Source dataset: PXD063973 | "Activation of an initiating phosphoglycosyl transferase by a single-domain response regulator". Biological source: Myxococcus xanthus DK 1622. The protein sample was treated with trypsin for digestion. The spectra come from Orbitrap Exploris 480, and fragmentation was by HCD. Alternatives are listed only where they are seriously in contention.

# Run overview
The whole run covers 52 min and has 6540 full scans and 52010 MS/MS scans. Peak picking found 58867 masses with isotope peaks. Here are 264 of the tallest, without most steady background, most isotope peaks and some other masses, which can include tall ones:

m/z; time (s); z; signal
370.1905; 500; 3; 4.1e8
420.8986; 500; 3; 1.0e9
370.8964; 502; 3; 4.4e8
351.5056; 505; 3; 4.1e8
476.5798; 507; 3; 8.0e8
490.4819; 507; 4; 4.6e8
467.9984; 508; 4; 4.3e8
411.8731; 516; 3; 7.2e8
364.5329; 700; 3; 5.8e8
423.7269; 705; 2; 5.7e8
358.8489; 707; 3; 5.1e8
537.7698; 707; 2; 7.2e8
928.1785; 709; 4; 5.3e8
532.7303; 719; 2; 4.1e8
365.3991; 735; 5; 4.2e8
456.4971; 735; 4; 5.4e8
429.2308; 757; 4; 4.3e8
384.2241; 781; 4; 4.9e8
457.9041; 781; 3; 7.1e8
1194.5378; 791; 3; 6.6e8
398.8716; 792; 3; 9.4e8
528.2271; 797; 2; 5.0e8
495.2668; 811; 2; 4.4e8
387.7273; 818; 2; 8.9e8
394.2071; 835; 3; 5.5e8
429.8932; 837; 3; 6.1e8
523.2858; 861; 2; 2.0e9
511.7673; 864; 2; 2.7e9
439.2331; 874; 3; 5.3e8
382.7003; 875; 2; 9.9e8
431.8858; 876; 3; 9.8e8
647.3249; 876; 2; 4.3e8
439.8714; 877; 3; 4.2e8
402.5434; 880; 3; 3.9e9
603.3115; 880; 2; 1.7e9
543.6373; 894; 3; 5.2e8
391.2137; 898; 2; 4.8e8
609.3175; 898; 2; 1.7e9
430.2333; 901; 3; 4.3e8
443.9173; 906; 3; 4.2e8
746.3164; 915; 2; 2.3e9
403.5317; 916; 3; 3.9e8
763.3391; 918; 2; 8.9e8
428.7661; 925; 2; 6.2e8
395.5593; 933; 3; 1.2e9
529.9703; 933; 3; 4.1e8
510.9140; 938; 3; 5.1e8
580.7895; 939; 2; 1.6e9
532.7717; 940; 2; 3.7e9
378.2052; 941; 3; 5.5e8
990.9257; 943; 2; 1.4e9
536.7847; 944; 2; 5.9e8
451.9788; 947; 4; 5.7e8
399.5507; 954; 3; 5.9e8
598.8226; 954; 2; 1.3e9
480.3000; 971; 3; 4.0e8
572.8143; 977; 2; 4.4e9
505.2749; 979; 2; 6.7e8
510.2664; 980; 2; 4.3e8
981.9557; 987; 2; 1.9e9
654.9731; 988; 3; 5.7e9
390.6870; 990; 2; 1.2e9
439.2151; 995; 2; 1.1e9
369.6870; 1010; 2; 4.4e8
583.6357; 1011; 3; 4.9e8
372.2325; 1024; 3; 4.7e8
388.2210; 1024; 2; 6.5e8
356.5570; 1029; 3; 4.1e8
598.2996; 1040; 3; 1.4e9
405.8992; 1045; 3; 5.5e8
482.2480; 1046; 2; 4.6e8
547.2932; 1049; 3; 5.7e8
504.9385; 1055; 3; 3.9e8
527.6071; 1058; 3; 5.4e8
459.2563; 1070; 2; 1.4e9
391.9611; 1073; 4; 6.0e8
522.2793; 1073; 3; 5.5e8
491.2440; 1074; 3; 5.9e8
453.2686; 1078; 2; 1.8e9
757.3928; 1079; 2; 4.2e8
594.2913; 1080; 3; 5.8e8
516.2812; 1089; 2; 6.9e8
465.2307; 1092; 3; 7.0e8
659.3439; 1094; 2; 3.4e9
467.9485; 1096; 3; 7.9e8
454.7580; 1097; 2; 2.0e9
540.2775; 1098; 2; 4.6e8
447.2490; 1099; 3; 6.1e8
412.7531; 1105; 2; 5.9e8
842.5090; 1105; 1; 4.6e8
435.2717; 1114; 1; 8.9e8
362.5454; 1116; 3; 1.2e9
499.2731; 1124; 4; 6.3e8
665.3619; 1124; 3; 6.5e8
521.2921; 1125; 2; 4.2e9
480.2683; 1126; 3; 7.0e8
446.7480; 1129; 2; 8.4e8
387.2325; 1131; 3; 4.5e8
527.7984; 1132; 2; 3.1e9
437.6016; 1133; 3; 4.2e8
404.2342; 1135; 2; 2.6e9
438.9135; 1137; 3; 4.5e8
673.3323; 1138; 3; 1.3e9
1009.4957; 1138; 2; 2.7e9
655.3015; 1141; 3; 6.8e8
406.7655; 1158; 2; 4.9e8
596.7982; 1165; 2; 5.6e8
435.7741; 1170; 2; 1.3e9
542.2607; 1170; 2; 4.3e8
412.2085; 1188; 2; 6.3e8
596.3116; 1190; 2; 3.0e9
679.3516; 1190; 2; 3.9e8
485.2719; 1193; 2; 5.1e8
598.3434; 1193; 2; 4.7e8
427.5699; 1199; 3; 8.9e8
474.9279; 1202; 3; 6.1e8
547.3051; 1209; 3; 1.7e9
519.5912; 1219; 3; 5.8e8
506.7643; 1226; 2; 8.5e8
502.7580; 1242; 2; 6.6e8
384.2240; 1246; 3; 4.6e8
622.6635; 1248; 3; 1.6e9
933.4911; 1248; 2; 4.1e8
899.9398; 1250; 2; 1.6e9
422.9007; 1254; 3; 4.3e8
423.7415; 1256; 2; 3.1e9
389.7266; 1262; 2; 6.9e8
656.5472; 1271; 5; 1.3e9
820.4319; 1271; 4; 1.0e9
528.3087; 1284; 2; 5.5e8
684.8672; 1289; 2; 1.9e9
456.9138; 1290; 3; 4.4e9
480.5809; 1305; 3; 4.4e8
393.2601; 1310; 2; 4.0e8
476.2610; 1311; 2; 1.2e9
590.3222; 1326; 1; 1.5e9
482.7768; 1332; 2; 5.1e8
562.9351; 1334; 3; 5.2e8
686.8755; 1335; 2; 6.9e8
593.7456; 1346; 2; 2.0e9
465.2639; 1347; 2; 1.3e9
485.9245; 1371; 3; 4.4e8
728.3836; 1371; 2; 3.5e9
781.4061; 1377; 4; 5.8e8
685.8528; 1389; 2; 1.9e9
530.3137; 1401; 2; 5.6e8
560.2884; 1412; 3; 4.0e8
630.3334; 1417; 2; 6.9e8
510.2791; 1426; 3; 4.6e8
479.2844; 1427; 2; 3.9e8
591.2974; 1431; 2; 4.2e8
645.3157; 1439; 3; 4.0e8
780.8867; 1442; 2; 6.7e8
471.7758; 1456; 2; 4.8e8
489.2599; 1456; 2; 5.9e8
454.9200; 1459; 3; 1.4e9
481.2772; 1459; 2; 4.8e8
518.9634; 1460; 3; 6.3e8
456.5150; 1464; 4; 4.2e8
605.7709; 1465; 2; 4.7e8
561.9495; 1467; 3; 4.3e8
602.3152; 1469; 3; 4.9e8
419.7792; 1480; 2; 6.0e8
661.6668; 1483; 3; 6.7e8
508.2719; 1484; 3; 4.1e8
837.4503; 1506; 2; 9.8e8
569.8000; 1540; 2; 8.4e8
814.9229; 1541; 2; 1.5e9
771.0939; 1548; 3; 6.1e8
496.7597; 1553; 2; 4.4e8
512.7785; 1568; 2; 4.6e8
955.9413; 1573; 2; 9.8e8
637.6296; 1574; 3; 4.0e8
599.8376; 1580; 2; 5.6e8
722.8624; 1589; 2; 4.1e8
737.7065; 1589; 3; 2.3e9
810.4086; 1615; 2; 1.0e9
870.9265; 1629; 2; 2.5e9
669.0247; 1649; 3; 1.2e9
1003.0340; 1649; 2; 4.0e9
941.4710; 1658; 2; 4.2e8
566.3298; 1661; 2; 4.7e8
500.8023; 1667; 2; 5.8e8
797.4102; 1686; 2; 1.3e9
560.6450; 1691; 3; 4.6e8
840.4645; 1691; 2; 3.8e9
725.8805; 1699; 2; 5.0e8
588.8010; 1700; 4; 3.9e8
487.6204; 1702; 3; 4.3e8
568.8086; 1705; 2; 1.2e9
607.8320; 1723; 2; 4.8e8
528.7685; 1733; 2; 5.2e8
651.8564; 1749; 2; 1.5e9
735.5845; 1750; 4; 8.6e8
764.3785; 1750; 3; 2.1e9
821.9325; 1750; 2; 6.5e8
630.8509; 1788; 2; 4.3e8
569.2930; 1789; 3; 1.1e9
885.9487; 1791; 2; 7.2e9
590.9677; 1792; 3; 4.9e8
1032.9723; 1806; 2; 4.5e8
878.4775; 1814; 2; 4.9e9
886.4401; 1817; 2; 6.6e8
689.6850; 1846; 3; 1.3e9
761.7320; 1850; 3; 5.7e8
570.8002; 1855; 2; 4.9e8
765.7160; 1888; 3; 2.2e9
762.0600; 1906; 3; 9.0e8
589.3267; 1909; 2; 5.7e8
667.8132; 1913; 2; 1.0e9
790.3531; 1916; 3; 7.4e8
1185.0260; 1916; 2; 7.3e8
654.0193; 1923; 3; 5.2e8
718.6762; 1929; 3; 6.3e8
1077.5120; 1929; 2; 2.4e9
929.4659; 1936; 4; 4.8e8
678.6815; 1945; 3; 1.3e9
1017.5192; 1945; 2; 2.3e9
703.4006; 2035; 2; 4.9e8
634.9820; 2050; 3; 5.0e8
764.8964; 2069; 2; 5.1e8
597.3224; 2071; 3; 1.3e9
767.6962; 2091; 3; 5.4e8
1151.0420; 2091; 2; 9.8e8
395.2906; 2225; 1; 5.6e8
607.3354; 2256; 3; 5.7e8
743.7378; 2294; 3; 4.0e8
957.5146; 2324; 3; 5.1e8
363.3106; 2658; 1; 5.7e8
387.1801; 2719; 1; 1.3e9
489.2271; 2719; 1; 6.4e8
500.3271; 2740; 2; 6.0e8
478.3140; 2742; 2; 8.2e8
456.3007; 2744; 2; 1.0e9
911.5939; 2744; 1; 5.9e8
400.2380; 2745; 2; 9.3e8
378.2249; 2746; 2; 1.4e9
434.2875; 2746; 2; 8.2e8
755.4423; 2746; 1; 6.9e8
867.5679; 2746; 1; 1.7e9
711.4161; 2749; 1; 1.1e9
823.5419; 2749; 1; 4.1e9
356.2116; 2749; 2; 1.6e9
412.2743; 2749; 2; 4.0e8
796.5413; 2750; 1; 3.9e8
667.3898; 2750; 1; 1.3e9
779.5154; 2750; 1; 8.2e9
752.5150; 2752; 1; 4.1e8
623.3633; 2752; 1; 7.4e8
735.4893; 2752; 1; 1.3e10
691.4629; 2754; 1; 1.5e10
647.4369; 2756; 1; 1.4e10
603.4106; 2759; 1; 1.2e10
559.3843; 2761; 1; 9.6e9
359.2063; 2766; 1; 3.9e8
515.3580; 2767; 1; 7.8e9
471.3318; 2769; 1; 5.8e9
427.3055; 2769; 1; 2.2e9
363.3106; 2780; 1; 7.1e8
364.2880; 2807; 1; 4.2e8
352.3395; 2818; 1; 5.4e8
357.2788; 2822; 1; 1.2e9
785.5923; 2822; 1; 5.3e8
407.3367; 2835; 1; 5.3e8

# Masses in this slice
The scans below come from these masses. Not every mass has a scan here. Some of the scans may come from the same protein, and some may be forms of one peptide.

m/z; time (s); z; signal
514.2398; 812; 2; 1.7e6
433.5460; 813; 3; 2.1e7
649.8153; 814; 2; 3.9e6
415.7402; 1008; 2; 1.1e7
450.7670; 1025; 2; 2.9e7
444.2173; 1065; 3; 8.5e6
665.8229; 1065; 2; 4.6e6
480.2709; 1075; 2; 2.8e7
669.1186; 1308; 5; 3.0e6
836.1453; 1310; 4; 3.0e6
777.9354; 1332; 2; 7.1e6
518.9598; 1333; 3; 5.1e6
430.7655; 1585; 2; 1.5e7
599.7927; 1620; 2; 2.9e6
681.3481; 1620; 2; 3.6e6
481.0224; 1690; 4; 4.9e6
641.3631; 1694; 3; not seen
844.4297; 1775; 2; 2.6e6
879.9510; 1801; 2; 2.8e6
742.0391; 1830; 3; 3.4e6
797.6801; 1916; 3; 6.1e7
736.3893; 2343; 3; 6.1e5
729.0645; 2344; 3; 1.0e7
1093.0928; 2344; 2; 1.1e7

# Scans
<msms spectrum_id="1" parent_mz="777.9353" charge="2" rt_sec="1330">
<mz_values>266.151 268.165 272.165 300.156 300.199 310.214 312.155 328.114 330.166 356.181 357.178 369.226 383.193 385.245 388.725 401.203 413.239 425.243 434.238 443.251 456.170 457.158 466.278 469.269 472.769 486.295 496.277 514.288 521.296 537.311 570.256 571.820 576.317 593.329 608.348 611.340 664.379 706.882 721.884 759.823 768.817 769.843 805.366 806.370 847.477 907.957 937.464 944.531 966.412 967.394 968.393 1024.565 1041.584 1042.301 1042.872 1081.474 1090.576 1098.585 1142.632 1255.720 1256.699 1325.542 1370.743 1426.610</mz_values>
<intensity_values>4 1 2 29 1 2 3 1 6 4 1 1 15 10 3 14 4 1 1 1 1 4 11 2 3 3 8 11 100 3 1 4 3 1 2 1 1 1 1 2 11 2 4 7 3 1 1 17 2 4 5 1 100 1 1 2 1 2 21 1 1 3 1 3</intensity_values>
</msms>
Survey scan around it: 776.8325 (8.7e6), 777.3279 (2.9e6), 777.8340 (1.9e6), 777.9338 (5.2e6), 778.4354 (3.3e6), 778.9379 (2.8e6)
Call: IADITPPAPAAAPPPR - 99%
Source protein: General secretory system II protein E, N-terminal domain protein (MXAN_1090, Q1DDC3)
What each peak is: 1041.584 = y11 | 521.296 = y11^2 | 300.156 = b3 | 1142.632 = y12 | 944.531 = y10 | 401.203 = internal-ADIT | 514.288 = b5 | 466.278 = y4 | 385.245 = a4 | 496.277 = b5-18 | 330.166 = internal-DIT | 413.239 = b4 | 266.151 = internal-PPA | 571.820 = y12^2 | 486.295 = a5 | 312.155 = internal-DIT-18 | 537.311 = y5 | 388.725 = y8^2 | 847.477 = y9 | 472.769 = y10^2 | 608.348 = y6 | 434.238 = internal-PPAPA | 369.226 = y3 | 611.340 = b6 | 1024.565 = y11-17 | 1370.743 = y14 | 1255.720 = y13 | 593.329 = b6-18

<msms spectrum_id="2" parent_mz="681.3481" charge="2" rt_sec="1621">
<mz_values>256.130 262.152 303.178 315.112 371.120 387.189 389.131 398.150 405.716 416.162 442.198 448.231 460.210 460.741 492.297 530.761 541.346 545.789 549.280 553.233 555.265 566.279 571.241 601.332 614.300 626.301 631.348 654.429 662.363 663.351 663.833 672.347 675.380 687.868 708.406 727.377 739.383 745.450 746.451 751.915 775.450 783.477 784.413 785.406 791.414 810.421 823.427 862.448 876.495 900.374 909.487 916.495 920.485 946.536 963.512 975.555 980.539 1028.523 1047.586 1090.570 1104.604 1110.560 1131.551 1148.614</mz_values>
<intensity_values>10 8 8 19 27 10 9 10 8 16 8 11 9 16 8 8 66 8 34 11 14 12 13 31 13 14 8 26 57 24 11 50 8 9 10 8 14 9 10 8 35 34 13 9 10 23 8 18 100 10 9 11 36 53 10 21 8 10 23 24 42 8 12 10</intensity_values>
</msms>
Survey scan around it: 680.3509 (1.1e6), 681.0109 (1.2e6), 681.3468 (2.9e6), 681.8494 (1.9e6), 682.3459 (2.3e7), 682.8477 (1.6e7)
Call: C[Carbamidomethyl]PGTYELPGLVR - 99%
Source protein: 6,7-dimethyl-8-ribityllumazine synthase (ribH, Q1D349)
What each peak is: 541.346 = y5 | 946.536 = y8 | 672.347 = precursor-18^2 | 1104.604 = y10 | 783.477 = y7 | 601.332 = y11^2 | 654.429 = y6 | 1047.586 = y9 | 315.112 = b3 | 416.162 = b4 | 256.130 = internal-PGT | 398.150 = b4-18
Probable second peptide in the scan: EGSDVTIITWSR (2+, m/z 682.35): 262.152 = y2 | 389.131 = b4 | 448.231 = y3 | 549.280 = y4 | 662.363 = y5 | 775.450 = y6 | 876.495 = y7

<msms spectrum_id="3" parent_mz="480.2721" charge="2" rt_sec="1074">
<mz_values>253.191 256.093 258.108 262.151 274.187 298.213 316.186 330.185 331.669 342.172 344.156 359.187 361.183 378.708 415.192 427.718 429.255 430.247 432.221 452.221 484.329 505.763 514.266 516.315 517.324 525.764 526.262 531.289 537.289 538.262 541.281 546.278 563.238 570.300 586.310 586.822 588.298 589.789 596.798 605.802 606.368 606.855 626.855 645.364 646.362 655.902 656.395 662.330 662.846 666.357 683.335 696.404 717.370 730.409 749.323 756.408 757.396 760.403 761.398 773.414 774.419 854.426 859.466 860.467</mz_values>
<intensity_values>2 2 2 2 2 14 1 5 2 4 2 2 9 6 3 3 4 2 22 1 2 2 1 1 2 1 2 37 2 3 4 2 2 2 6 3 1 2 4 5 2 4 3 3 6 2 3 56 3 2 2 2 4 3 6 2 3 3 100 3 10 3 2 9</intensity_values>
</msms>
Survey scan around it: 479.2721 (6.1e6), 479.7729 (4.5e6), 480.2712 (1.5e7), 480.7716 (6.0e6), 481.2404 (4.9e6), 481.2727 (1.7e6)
Call: VVVMVAGER - 99%
Source protein: General secretory system II protein E, N-terminal domain protein (MXAN_1090, Q1DDC3)
What each peak is: 761.398 = y7 | 662.330 = y6 | 531.289 = y5 | 432.221 = y4 | 298.213 = b3 | 361.183 = y3 | 860.467 = y8 | 330.185 = internal-VVM | 429.255 = b4 | 415.192 = y4-17 | 258.108 = internal-AGE | 344.156 = y3-17 | 331.669 = y6^2 | 514.266 = y5-17

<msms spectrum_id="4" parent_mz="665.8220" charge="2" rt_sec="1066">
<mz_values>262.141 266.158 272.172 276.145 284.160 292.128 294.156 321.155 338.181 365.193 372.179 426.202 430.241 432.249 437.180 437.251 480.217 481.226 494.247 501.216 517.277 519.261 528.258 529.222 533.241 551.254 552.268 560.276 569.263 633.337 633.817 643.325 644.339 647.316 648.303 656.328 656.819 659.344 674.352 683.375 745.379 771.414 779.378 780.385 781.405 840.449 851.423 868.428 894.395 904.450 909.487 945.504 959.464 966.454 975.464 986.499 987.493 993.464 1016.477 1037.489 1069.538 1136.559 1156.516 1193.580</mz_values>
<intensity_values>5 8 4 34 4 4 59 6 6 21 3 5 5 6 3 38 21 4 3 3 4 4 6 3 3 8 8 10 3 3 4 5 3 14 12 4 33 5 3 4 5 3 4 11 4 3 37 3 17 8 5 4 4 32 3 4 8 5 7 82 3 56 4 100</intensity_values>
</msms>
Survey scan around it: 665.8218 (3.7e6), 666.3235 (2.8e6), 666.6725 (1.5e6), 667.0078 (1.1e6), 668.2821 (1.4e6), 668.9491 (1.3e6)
Call: HGVADADIDVYR - 99%
Source protein: 6,7-dimethyl-8-ribityllumazine synthase (ribH, Q1D349)
What each peak is: 1193.580 = y11 | 1037.489 = y9 | 294.156 = b3 | 1136.559 = y10 | 437.251 = y3 | 851.423 = y7 | 276.145 = b3-18 | 656.819 = precursor-18^2 | 966.454 = y8 | 480.217 = b5 | 365.193 = b4 | 894.395 = b9 | 780.385 = y6 | 560.276 = y10-17^2 | 551.254 = b6 | 266.158 = a3 | 321.155 = y2-17 | 338.181 = y2 | 993.464 = b10 | 1156.516 = b11 | 779.378 = b8 | 975.464 = b10-18 | 533.241 = b6-18

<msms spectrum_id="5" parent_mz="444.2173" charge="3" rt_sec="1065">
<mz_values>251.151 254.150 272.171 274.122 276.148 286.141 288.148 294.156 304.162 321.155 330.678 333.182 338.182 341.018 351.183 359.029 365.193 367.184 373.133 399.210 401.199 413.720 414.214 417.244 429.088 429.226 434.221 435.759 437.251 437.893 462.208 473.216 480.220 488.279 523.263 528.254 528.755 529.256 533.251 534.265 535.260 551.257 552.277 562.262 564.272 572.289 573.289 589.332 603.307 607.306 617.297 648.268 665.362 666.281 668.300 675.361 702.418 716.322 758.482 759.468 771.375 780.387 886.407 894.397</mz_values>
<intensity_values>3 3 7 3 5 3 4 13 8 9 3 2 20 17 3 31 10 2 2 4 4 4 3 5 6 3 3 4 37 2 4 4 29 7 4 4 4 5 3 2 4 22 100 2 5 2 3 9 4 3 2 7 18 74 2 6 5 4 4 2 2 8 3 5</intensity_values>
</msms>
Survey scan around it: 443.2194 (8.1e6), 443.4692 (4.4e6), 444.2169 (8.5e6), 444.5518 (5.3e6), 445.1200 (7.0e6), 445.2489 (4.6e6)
Same neutral mass as scan 4, in a different charge state and at about the same time. Recurring here: scan 4's b3, b4, b5, b6, b9, y2, y3 and y6.
Call: HGVADADIDVYR - 99%
Source protein: 6,7-dimethyl-8-ribityllumazine synthase (ribH, Q1D349)
What each peak is: 552.277 = y4 | 666.281 = b7 | 437.251 = y3 | 480.220 = b5 | 551.257 = b6 | 338.182 = y2 | 665.362 = y5 | 294.156 = b3 | 365.193 = b4 | 321.155 = y2-17 | 780.387 = y6 | 648.268 = b7-18 | 276.148 = b3-18 | 894.397 = b9 | 462.208 = b5-18 | 523.263 = a6 | 286.141 = internal-VAD | 533.251 = b6-18 | 373.133 = internal-ADAD | 534.265 = y4-18 | 333.182 = y5^2
Probable second peptide in the scan: IC[Carbamidomethyl]AQVAAGLDYAHHSR (4+, m/z 442.97): 274.122 = b2 | 399.210 = y3 | 473.216 = b4 | 572.289 = b5 | 607.306 = y5

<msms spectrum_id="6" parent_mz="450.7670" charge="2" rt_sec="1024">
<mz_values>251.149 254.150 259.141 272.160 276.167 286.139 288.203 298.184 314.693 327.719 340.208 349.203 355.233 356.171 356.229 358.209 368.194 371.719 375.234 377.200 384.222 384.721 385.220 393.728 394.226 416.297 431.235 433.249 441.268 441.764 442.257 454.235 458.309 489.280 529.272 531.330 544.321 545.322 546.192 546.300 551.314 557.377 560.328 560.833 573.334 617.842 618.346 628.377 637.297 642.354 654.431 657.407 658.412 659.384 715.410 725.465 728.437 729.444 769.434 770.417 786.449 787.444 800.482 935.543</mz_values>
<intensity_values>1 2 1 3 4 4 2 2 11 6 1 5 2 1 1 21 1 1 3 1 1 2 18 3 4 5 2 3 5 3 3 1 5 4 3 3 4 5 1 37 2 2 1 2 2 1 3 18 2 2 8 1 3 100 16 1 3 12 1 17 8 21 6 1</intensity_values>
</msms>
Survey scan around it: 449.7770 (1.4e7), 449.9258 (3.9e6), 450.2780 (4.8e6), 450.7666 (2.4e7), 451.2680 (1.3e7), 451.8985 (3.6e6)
Call: IQLGNVTR - 99%
Source protein: General secretory system II protein E, N-terminal domain protein (MXAN_1090, Q1DDC3)
What each peak is: 659.384 = y6 | 546.300 = y5 | 787.444 = y7 | 358.209 = y3-17 | 385.220 = y7-18^2 | 770.417 = y7-17 | 394.226 = y7^2 | 276.167 = y2 | 489.280 = y4 | 442.257 = precursor-17^2 | 441.764 = precursor-18^2 | 529.272 = y5-17 | 375.234 = y3 | 642.354 = y6-17 | 355.233 = b3 | 769.434 = y7-18 | 259.141 = y2-17 | 384.222 = internal-LGNV

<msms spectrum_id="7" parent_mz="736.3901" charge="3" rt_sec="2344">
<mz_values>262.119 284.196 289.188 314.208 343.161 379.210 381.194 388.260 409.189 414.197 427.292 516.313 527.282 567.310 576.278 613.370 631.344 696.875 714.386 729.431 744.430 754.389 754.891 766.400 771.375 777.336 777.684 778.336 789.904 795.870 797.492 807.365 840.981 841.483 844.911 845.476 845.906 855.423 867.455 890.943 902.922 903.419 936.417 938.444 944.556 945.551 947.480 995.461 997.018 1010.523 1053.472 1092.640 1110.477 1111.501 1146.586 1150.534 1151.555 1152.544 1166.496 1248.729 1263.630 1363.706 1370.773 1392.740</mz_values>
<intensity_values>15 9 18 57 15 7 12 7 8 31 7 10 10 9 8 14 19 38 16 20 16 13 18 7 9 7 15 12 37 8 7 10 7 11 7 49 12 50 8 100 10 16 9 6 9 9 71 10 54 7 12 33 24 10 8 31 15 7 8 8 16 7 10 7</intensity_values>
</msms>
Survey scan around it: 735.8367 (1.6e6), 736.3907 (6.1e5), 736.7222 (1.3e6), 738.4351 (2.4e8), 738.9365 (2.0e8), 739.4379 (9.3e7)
Call: TLVLAMADPTDLVTLDQVAAK, carrying a sodium ion in place of a proton (+21.982 Da) at an undetermined site - 90%
Source protein: General secretory system II protein E, N-terminal domain protein (MXAN_1090, Q1DDC3)
What each peak is: 890.943 = y17^2 | 947.480 = y18^2 | 314.208 = b3 | 997.018 = y19^2 | 855.423 = y16^2 | 845.476 = y8 | 696.875 = y13^2 | 789.904 = y15^2 | 414.197 = internal-DQVA | 1150.534 = b11 | 631.344 = y6 | 754.891 = y14^2 iso1 | 289.188 = y3 | 1263.630 = b12 | 744.430 = y7 | 343.161 = internal-DQV | 754.389 = y14^2 | 516.313 = y5 | 945.551 = y9 iso1 | 944.556 = y9 | 284.196 = internal-VLA | 427.292 = b4 | 1392.740 = y13 | 388.260 = y4

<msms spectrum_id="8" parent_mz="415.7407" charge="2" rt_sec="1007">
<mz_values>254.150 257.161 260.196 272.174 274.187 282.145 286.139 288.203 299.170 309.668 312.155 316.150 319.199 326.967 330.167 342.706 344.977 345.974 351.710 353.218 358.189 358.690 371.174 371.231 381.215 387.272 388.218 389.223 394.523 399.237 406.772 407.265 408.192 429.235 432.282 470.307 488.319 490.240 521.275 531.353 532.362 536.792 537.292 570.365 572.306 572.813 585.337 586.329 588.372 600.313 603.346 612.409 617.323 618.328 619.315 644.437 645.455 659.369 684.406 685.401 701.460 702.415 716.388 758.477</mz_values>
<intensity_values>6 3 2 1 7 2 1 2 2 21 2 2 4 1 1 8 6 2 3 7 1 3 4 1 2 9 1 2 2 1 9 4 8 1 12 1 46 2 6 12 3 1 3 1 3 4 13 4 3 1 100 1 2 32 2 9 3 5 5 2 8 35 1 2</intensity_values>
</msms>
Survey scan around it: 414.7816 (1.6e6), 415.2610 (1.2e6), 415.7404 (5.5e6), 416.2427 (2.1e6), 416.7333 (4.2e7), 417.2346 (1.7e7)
Call: GAVDTLVR - 99%
Source protein: 6,7-dimethyl-8-ribityllumazine synthase (ribH, Q1D349)
What each peak is: 603.346 = y5 | 488.319 = y4 | 702.415 = y6 | 585.337 = y5-18 | 387.272 = y3 | 342.706 = y6-18^2 | 274.187 = y2 | 684.406 = y6-18 | 351.710 = y6^2 | 257.161 = y2-17 | 316.150 = internal-VDT | 312.155 = internal-DTL-18 | 330.167 = internal-DTL | 470.307 = y4-18 | 429.235 = internal-VDTL | 286.139 = internal-AVD
Probable second peptide in the scan: ANIVLATK (2+, m/z 415.26): 299.170 = b3 | 319.199 = y3 | 432.282 = y4 | 531.353 = y5 | 644.437 = y6 | 758.477 = y7

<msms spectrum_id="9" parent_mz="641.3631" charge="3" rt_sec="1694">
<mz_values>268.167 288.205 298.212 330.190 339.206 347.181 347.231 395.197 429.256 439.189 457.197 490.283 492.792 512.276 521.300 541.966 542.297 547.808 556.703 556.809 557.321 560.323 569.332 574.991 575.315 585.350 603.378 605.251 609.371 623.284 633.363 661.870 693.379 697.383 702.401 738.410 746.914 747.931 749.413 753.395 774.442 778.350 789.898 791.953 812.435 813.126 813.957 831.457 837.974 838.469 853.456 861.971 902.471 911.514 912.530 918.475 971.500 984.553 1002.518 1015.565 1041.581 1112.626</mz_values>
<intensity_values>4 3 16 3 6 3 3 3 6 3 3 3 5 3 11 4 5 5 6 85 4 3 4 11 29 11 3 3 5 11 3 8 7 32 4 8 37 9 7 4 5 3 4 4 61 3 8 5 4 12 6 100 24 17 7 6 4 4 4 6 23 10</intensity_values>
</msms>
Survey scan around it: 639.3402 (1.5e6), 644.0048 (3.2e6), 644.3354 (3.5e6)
Call: VVVMVAGEREIEHAILR selected as M+1 - 99%
Source protein: General secretory system II protein E, N-terminal domain protein (MXAN_1090, Q1DDC3)
What each peak is: 861.971 = y15^2 | 812.435 = y14^2 | 746.914 = y13^2 | 697.383 = y12^2 | 911.514 = y16^2 | 298.212 = b3 | 738.410 = y13-17^2 | 661.870 = y11^2 | 853.456 = y15-17^2 | 429.256 = b4 | 288.205 = y2 | 633.363 = y10^2 | 560.323 = y9-17^2

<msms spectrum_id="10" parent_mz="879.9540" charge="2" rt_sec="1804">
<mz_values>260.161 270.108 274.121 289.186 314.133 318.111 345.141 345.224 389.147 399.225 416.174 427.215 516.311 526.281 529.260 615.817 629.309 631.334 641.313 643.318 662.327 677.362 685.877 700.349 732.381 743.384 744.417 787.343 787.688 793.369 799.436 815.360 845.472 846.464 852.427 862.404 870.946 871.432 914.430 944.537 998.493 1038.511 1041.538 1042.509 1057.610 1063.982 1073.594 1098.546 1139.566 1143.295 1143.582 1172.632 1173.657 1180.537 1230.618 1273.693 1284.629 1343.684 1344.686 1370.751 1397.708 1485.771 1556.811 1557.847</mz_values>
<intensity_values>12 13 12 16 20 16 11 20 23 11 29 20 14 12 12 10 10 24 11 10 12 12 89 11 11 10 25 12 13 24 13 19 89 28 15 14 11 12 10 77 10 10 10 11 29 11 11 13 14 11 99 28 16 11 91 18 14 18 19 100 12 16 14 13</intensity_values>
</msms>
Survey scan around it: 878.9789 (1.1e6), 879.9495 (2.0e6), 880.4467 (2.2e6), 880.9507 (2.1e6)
Compared with scan 7, this peptide measures about 448.26 Da lighter. Shared peaks include that scan's y3, y5, y6, y7, y8 and y9. Shifted by that mass: scan 7's b12 to 815.360 (b8 here).
Call: AMADPTDLVTLDQVAAK - 99%
Source protein: General secretory system II protein E, N-terminal domain protein (MXAN_1090, Q1DDC3)
What each peak is: 1370.751 = y13 | 845.472 = y8 | 685.877 = y13^2 | 944.537 = y9 | 1057.610 = y10 | 1172.632 = y11 | 744.417 = y7 | 631.334 = y6 | 389.147 = b4 | 427.215 = internal-PTDL | 314.133 = internal-DPT | 815.360 = b8 | 1273.693 = y12 | 289.186 = y3 | 1485.771 = y14 | 318.111 = internal-MAD | 1556.811 = y15 | 516.311 = y5 | 274.121 = b3 | 526.281 = internal-PTDLV | 871.432 = precursor-17^2 | 677.362 = y13-17^2 | 870.946 = precursor-18^2 | 914.430 = b9 | 743.384 = y14^2

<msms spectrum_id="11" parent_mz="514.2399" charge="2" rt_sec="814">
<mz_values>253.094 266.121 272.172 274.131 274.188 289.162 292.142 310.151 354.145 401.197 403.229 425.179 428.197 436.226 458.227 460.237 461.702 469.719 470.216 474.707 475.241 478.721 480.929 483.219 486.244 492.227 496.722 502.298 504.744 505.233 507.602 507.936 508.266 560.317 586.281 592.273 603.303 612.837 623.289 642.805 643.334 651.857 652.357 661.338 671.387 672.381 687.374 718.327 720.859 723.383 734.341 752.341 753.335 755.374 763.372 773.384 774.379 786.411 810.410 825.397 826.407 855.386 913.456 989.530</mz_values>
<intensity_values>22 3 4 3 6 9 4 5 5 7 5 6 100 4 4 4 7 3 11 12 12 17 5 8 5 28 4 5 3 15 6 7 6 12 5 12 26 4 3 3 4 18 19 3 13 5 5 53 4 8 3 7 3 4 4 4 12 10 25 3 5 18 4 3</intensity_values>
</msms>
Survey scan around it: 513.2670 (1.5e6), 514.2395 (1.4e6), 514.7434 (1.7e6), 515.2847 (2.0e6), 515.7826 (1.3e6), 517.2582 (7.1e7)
Call: ATHDQWGGR - 99%
Source protein: General secretory system II protein E, N-terminal domain protein (MXAN_1090, Q1DDC3)
What each peak is: 428.197 = y7^2 | 718.327 = y6 | 603.303 = y5 | 253.094 = internal-HD | 855.386 = y7 | 478.721 = y8^2 | 505.233 = precursor-18^2 | 475.241 = y4 | 289.162 = y3 | 425.179 = b4 | 310.151 = b3 | 292.142 = b3-18 | 469.719 = y8-18^2

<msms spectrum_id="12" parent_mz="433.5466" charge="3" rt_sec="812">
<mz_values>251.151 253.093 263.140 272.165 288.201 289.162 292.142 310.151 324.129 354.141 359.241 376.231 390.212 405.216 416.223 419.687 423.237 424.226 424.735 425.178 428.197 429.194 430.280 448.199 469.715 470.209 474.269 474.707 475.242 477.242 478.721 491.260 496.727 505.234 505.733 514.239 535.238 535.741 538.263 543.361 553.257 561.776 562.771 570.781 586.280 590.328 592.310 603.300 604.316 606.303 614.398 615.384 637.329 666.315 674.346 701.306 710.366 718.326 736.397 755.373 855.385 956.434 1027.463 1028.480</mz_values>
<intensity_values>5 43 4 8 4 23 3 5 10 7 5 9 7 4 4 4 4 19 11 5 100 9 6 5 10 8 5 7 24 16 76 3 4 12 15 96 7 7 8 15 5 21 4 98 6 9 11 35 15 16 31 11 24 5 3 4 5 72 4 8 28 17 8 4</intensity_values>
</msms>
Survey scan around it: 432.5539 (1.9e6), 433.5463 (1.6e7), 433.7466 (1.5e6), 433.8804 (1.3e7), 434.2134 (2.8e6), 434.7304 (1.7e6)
Compared with scan 11, this peptide measures about 271.15 Da heavier. The two peak together, so the shorter may have broken off the longer in the ion source. Shared peaks include that scan's y3, y4, y5, y6, y7, y7^2 and y8^2.
Call: SALATHDQWGGR - 99%
Source protein: General secretory system II protein E, N-terminal domain protein (MXAN_1090, Q1DDC3)
What each peak is: 428.197 = y7^2 | 570.781 = y10^2 | 514.239 = y9^2 | 478.721 = y8^2 | 718.326 = y6 | 253.093 = internal-HD | 603.300 = y5 | 855.385 = y7 | 475.242 = y4 | 289.162 = y3 | 561.776 = y10-18^2 | 956.434 = y8 | 606.303 = y11^2 | 505.733 = y9-18^2 iso1 | 505.234 = y9-18^2 | 469.715 = y8-18^2 | 470.209 = y8-17^2 | 1027.463 = y9 | 354.141 = internal-THD | 310.151 = internal-ATH | 425.178 = internal-ATHD | 701.306 = y6-17 | 419.687 = y7-17^2 | 423.237 = internal-LATH | 292.142 = internal-ATH-18

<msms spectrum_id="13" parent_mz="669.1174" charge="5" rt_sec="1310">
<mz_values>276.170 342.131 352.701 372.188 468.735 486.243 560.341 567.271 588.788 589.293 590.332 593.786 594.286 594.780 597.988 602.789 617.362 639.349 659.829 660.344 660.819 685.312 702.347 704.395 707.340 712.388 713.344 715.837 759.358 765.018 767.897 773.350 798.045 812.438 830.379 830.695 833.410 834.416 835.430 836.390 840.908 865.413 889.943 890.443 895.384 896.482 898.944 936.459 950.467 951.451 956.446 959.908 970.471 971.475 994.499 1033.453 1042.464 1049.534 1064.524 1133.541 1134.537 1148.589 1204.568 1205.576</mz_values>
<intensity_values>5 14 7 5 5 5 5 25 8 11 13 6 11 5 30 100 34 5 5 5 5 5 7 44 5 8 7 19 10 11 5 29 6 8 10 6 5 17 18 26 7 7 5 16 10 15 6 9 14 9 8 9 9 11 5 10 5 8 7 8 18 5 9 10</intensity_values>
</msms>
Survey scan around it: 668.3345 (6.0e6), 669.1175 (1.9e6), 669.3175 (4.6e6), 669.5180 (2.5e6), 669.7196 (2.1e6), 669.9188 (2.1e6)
Call: FGGNKRPSSSDAPEDEDEFKVVDMSGNTVVK - 99%
Source protein: General secretory system II protein E, N-terminal domain protein (MXAN_1090, Q1DDC3)
What each peak is: 602.789 = b12^2 | 704.395 = y7 | 617.362 = y6 | 773.350 = b15^2 | 836.390 = b23^3 | 567.271 = b11^2 | 715.837 = b14^2 | 835.430 = y8 | 834.416 = y15^2 | 890.443 = y16-17^2 | 950.467 = y9 | 342.131 = internal-PED | 594.286 = b12-17^2 | 765.018 = b21^3 | 1033.453 = b19^2 | 895.384 = b17^2 | 1205.576 = b12 iso1 | 1204.568 = b12 | 959.908 = b18^2 | 1133.541 = b11 | 712.388 = y13^2 | 1049.534 = y10 | 956.446 = y17^2 | 713.344 = y19^3 | 352.701 = y7^2 | 593.786 = b12-18^2 | 798.045 = b22^3 | 898.944 = y16^2 | 1148.589 = y11 | 560.341 = y5 | 276.170 = internal-FK | 486.243 = b5-18 | 372.188 = internal-GNTV | 889.943 = y16-18^2 | 767.897 = y14-18^2

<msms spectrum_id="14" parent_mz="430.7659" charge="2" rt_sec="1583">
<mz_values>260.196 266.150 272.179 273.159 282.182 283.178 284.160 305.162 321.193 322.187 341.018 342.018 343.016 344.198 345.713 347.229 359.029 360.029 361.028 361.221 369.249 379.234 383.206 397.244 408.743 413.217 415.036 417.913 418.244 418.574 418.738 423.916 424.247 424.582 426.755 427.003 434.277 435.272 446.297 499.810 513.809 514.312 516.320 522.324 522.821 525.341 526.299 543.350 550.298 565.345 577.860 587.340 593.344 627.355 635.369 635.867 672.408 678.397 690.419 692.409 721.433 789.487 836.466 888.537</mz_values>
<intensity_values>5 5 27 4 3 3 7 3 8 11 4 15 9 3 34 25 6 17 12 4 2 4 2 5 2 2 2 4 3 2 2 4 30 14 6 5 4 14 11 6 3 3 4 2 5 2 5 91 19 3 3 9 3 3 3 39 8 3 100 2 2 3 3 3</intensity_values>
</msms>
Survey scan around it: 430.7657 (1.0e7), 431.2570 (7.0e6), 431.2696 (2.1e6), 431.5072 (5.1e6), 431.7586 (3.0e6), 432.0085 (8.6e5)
Call: AVFPVSLK - 99%
Source protein: General secretory system II protein E, N-terminal domain protein (MXAN_1090, Q1DDC3)
What each peak is: 690.419 = y6 | 543.350 = y5 | 345.713 = y6^2 | 272.179 = y5^2 | 347.229 = y3 | 446.297 = y4 | 672.408 = y6-18 | 284.160 = internal-PVS | 266.150 = internal-PVS-18 | 397.244 = internal-PVSL | 260.196 = y2 | 789.487 = y7 | 344.198 = internal-VFP | 525.341 = y5-18

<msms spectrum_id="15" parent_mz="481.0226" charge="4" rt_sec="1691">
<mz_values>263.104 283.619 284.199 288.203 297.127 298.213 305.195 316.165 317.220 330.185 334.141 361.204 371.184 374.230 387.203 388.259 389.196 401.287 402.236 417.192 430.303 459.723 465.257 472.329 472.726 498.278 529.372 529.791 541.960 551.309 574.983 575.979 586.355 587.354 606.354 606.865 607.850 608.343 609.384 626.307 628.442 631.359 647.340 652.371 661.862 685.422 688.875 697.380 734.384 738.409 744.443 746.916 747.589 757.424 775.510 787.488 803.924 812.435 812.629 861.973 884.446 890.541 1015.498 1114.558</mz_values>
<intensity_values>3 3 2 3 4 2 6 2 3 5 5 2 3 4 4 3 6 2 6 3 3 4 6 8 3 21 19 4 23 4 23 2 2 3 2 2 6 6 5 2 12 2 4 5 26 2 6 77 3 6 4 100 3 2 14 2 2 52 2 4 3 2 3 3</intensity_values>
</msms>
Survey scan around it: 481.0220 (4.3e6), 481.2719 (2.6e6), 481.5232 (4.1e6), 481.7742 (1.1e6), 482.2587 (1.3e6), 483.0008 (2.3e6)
Call: VVVMVAGEREIEHAILR - 99%
Source protein: General secretory system II protein E, N-terminal domain protein (MXAN_1090, Q1DDC3)
What each peak is: 746.916 = y13^2 | 697.380 = y12^2 | 812.435 = y14^2 | 661.862 = y11^2 | 574.983 = y15^3 | 541.960 = y14^3 | 498.278 = y13^3 | 472.329 = y4 | 305.195 = y5^2 | 465.257 = y12^3 | 738.409 = y13-17^2 | 609.384 = y5 | 330.185 = internal-VVM | 861.973 = y15^2 | 288.203 = y2 | 361.204 = y6-17^2 | 803.924 = y14-17^2 | 401.287 = y3 | 298.213 = b3

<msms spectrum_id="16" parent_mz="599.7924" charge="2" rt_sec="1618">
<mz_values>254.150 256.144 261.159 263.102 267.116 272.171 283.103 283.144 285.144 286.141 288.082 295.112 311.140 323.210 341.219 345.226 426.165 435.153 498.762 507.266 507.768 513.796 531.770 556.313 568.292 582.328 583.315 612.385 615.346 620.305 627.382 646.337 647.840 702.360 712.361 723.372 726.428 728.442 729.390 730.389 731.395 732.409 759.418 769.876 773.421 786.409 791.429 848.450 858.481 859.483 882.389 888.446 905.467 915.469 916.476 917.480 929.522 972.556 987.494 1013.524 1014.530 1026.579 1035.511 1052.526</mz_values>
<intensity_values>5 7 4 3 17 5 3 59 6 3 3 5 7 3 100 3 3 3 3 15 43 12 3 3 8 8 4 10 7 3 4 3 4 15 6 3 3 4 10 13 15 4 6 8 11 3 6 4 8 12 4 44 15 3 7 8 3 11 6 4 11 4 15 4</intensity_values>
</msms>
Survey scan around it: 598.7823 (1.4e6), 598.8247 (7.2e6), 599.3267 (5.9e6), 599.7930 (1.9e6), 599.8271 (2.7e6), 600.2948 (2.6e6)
Call: YFDGDFLPPK - 90%
Source protein: 6,7-dimethyl-8-ribityllumazine synthase (ribH, Q1D349)
What each peak is: 341.219 = y3 | 283.144 = a2 | 888.446 = y8 | 1035.511 = y9 | 773.421 = y7 | 311.140 = b2 | 426.165 = b3 | 323.210 = y3-18 | 288.082 = internal-DGD | 435.153 = internal-FDGD

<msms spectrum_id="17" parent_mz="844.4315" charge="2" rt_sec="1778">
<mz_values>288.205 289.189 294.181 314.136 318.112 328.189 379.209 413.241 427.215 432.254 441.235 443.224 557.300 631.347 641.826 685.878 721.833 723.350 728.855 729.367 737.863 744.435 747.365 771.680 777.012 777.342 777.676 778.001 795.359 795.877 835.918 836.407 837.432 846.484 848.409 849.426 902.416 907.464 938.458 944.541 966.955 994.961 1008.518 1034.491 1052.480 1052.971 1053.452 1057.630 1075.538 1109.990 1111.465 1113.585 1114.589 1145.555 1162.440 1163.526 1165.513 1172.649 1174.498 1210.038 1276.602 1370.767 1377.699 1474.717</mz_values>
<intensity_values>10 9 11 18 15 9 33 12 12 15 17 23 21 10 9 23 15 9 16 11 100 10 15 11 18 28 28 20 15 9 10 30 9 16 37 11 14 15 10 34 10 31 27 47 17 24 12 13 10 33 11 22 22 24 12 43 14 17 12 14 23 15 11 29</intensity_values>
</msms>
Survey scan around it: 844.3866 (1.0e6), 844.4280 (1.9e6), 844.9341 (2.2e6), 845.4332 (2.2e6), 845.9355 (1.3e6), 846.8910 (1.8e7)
Relative to scan 10, the neutral mass is about 71.04 Da lighter. Recurring here: scan 10's y3, y6, y7, y9, y10, y11, y13 and y13^2.
Call: MADPTDLVTLDQVAAK - 90%
Source protein: General secretory system II protein E, N-terminal domain protein (MXAN_1090, Q1DDC3)
What each peak is: 944.541 = y9 | 685.878 = y13^2 | 1172.649 = y11 | 318.112 = b3 | 1370.767 = y13 | 1057.630 = y10 | 631.347 = y6 | 744.435 = y7 | 835.918 = precursor-17^2 | 289.189 = y3

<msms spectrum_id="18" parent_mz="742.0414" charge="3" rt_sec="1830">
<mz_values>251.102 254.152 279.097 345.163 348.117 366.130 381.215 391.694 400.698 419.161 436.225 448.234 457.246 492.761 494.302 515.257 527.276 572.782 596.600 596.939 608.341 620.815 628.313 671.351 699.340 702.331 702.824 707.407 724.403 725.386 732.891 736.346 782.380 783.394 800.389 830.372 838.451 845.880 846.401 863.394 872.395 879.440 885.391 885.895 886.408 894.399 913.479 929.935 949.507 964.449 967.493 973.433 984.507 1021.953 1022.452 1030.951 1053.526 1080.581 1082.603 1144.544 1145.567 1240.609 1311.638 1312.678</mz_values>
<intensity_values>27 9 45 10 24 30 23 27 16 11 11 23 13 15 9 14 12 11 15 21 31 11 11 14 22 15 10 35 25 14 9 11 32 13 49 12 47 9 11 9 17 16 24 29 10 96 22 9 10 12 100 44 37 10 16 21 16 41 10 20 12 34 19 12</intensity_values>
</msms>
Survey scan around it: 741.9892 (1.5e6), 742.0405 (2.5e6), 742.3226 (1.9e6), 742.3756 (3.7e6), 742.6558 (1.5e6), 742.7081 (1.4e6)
Call: AGNKGAEATLAC[Carbamidomethyl]IEMVNLYAK - 99%
Source protein: 6,7-dimethyl-8-ribityllumazine synthase (ribH, Q1D349)
What each peak is: 967.493 = y8 | 800.389 = b9 | 838.451 = y7 | 1080.581 = y9 | 984.507 = b11 | 707.407 = y6 | 1240.609 = y10 | 782.380 = b9-18 | 608.341 = y5 | 391.694 = b9-18^2 | 448.234 = b10-18^2 | 381.215 = y3 | 913.479 = b10 | 699.340 = b8 | 1144.544 = b12 | 1311.638 = y11 | 400.698 = b9^2 | 492.761 = b11^2 | 671.351 = a8 | 457.246 = b10^2 | 572.782 = b12^2 | 628.313 = b7 | 620.815 = y10^2 | 345.163 = internal-LAC[Carbamidomethyl] | 494.302 = y4

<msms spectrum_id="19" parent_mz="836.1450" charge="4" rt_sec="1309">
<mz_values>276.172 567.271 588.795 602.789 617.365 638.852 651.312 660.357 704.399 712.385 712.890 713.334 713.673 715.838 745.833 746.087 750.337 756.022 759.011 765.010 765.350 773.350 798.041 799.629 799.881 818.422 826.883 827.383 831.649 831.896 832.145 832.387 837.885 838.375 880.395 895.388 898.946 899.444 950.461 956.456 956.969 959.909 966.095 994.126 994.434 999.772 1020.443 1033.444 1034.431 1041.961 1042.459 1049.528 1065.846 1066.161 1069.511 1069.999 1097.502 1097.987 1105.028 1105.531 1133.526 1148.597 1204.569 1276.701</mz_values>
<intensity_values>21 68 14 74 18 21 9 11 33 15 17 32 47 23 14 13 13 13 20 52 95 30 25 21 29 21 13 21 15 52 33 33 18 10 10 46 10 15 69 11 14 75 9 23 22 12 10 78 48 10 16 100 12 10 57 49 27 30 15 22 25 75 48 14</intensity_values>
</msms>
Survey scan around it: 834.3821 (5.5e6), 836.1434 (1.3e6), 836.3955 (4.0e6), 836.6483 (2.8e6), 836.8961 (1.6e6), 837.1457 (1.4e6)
The same neutral mass as scan 13, in a different charge state and at about the same time. Shared peaks include scan 13's y7, y9, y10, y11, y13^2, y16^2, y17^2 and y19^3.
Call: FGGNKRPSSSDAPEDEDEFKVVDMSGNTVVK - 99%
Source protein: General secretory system II protein E, N-terminal domain protein (MXAN_1090, Q1DDC3)
What each peak is: 1049.528 = y10 | 765.350 = b21^3 iso1 | 1033.444 = b19^2 | 1148.597 = y11 | 959.909 = b18^2 | 602.789 = b12^2 | 950.461 = y9 | 567.271 = b11^2 | 1069.511 = y19^2 | 831.896 = precursor-17^4 | 765.010 = b21^3 | 1204.569 = b12 | 713.673 = y19^3 iso1 | 895.388 = b17^2 | 832.145 = precursor-17^4 iso1 | 704.399 = y7 | 713.334 = y19^3 | 773.350 = b15^2 | 1097.502 = b20^2 | 1133.526 = b11 | 798.041 = b22^3 | 715.838 = b14^2 | 1105.531 = y20^2 iso1 | 818.422 = y8-17 | 276.172 = internal-FK | 638.852 = y12^2 | 837.885 = b16^2 | 617.365 = y6 | 712.890 = y13^2 iso1 | 712.385 = y13^2 | 831.649 = precursor-18^4 | 1105.028 = y20^2 | 899.444 = y16^2 iso1 | 1276.701 = y12 | 999.772 = b28^3 | 660.357 = b6 | 956.456 = y17^2 | 898.946 = y16^2 | 966.095 = b27^3 | 651.312 = b13^2

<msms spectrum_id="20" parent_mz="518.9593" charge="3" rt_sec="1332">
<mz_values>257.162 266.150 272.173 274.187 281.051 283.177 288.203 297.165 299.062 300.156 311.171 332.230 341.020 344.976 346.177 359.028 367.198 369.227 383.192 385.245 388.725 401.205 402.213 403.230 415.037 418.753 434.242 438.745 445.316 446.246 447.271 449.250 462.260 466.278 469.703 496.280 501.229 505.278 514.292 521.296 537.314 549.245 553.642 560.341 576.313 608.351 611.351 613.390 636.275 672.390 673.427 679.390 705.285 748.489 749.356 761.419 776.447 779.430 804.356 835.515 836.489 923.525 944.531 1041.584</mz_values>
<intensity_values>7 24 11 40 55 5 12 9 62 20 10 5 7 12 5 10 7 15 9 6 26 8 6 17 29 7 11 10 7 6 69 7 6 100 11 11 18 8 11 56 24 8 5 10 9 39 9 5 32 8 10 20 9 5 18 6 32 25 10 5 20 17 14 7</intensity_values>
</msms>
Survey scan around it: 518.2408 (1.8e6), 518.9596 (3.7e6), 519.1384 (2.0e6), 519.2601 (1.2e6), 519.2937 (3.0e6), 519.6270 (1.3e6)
Same neutral mass as scan 1, in a different charge state and at about the same time. Recurring here: scan 1's y3, y4, y5, y6, y8^2, y10, y11 and y11^2.
Call: IADITPPAPAAAPPPR - 98%
Source protein: General secretory system II protein E, N-terminal domain protein (MXAN_1090, Q1DDC3)
What each peak is: 466.278 = y4 | 521.296 = y11^2 | 608.351 = y6 | 776.447 = y8 | 388.725 = y8^2 | 779.430 = b8 | 266.150 = internal-PPA | 537.314 = y5 | 300.156 = b3 | 679.390 = y7 | 369.227 = y3 | 944.531 = y10 | 272.173 = y2 | 514.292 = b5 | 496.280 = b5-18 | 434.242 = internal-PPAPA | 311.171 = internal-APAA | 505.278 = internal-PPAPAA | 401.205 = internal-ADIT | 367.198 = internal-TPPA | 449.250 = y4-17 | 1041.584 = y11 | 761.419 = b8-18
Probable second peptide in the scan: KNEMDSVISNMER (3+, m/z 518.24): 549.245 = y4 | 636.275 = y5 | 705.285 = b6 | 804.356 = b7

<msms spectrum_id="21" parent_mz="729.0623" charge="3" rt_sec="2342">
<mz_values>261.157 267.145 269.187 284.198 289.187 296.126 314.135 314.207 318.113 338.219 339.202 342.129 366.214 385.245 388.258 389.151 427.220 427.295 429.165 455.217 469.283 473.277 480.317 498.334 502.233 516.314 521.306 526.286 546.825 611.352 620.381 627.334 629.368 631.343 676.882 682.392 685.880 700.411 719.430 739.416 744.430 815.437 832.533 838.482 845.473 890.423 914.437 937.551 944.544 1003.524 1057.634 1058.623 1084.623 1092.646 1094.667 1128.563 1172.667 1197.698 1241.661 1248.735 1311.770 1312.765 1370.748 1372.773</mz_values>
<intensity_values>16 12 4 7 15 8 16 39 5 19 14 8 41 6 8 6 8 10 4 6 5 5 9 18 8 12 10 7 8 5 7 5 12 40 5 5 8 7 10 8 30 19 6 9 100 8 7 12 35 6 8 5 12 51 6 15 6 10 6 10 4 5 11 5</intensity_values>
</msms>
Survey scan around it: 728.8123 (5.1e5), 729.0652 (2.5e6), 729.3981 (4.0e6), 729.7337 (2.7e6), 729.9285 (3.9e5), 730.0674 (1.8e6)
Compared with scan 7, the neutral mass is about 21.98 Da lighter. The peaks in common include that scan's b4, y3, y4, y5, y6, y7, y8 and y9. Moved by the same mass, divided by the ion's charge: that scan's b11 to 1128.563, b12 to 1241.661, y13 to 1370.748, y13^2 to 685.880.
Call: TLVLAMADPTDLVTLDQVAAK - 99%
Source protein: General secretory system II protein E, N-terminal domain protein (MXAN_1090, Q1DDC3)
What each peak is: 845.473 = y8 | 631.343 = y6 | 314.207 = b3 | 944.544 = y9 | 744.430 = y7 | 815.437 = b8 | 498.334 = b5 | 314.135 = internal-DPT | 1128.563 = b11 | 289.187 = y3 | 629.368 = b6 | 516.314 = y5 | 1370.748 = y13 | 427.295 = b4 | 480.317 = b5-18 | 427.220 = internal-PTDL | 296.126 = internal-DPT-18 | 388.258 = y4 | 685.880 = y13^2 | 1057.634 = y10 | 526.286 = internal-PTDLV | 700.411 = b7 | 284.198 = internal-VLA | 1172.667 = y11 | 389.151 = internal-AMAD | 1241.661 = b12 | 682.392 = b7-18 | 318.113 = internal-MAD | 627.334 = internal-PTDLVT | 611.352 = b6-18 | 676.882 = y13-18^2 | 429.165 = internal-DPTD

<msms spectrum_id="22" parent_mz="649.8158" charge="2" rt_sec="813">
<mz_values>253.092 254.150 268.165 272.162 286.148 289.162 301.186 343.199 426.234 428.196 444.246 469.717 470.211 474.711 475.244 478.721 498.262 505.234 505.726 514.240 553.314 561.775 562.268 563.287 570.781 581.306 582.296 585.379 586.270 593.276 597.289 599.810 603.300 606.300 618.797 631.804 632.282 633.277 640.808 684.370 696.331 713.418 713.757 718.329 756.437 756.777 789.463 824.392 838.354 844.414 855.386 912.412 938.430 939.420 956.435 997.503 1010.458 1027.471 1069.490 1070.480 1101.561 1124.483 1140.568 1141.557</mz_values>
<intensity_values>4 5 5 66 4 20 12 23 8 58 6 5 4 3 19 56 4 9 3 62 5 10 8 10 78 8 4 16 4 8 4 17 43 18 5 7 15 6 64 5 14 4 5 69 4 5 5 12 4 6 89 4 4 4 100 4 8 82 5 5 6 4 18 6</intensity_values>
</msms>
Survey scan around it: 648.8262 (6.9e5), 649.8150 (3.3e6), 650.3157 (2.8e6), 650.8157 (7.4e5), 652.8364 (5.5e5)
Same neutral mass as scan 12, at another charge and at about the same time. The peaks in common include scan 12's y7, y7^2, y8, y8^2, y9, y9^2, y10^2 and y11^2.
Call: SALATHDQWGGR - 99%
Source protein: General secretory system II protein E, N-terminal domain protein (MXAN_1090, Q1DDC3)
What each peak is: 956.435 = y8 | 855.386 = y7 | 1027.471 = y9 | 570.781 = y10^2 | 718.329 = y6 | 272.162 = b3 | 640.808 = precursor-18^2 | 514.240 = y9^2 | 428.196 = y7^2 | 478.721 = y8^2 | 603.300 = y5 | 343.199 = b4 | 289.162 = y3 | 475.244 = y4 | 606.300 = y11^2 | 696.331 = b7 | 824.392 = b8 | 561.775 = y10-18^2 | 505.234 = y9-18^2 | 426.234 = b5-18 | 562.268 = y10-17^2 | 581.306 = b6 | 444.246 = b5 | 469.717 = y8-18^2 | 553.314 = a6 | 254.150 = b3-18 | 470.211 = y8-17^2 | 586.270 = y5-17 | 938.430 = y8-18 | 253.092 = internal-HD | 597.289 = y11-18^2 | 838.354 = y7-17 | 505.726 = y9-17^2

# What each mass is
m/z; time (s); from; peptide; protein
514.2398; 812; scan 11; ATHDQWGGR; General secretory system II protein E, N-terminal domain protein (Q1DDC3)
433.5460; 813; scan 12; SALATHDQWGGR; General secretory system II protein E, N-terminal domain protein (Q1DDC3)
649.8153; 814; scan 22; SALATHDQWGGR; General secretory system II protein E, N-terminal domain protein (Q1DDC3)
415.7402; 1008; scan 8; GAVDTLVR; ribH
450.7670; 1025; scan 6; IQLGNVTR; General secretory system II protein E, N-terminal domain protein (Q1DDC3)
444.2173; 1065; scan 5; HGVADADIDVYR; ribH
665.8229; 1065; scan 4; HGVADADIDVYR; ribH
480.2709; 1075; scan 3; VVVMVAGER; General secretory system II protein E, N-terminal domain protein (Q1DDC3)
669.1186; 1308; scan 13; FGGNKRPSSSDAPEDEDEFKVVDMSGNTVVK; General secretory system II protein E, N-terminal domain protein (Q1DDC3)
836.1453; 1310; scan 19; FGGNKRPSSSDAPEDEDEFKVVDMSGNTVVK; General secretory system II protein E, N-terminal domain protein (Q1DDC3)
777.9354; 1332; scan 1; IADITPPAPAAAPPPR; General secretory system II protein E, N-terminal domain protein (Q1DDC3)
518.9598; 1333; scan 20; IADITPPAPAAAPPPR; General secretory system II protein E, N-terminal domain protein (Q1DDC3)
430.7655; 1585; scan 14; AVFPVSLK; General secretory system II protein E, N-terminal domain protein (Q1DDC3)
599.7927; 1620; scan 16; YFDGDFLPPK; ribH
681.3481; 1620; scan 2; C[Carbamidomethyl]PGTYELPGLVR; ribH
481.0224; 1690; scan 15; VVVMVAGEREIEHAILR; General secretory system II protein E, N-terminal domain protein (Q1DDC3)
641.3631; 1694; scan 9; VVVMVAGEREIEHAILR selected as M+1; General secretory system II protein E, N-terminal domain protein (Q1DDC3)
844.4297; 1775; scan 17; MADPTDLVTLDQVAAK; General secretory system II protein E, N-terminal domain protein (Q1DDC3)
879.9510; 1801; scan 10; AMADPTDLVTLDQVAAK; General secretory system II protein E, N-terminal domain protein (Q1DDC3)
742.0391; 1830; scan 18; AGNKGAEATLAC[Carbamidomethyl]IEMVNLYAK; ribH
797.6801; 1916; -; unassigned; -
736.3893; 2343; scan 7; TLVLAMADPTDLVTLDQVAAK, carrying a sodium ion in place of a proton (+21.982 Da) at an undetermined site; General secretory system II protein E, N-terminal domain protein (Q1DDC3)
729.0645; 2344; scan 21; TLVLAMADPTDLVTLDQVAAK; General secretory system II protein E, N-terminal domain protein (Q1DDC3)
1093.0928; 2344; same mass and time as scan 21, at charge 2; TLVLAMADPTDLVTLDQVAAK; General secretory system II protein E, N-terminal domain protein (Q1DDC3)

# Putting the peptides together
- Scans 1, 3, 6, 7, 9, 10, 11, 12, 13, 14, 15, 17, 19, 20, 21 and 22: 11 peptides of General secretory system II protein E, N-terminal domain protein (MXAN_1090, Q1DDC3). These scans cover residues 26-37, 66-73, 90-97, 102-122, 127-143, 156-186 and 188-203 of its 280 residues.
- Scans 2, 4, 5, 8, 16 and 18: 5 peptides of 6,7-dimethyl-8-ribityllumazine synthase (ribH, Q1D349). These scans cover residues 4-13, 34-65 and 138-158 of its 167 residues.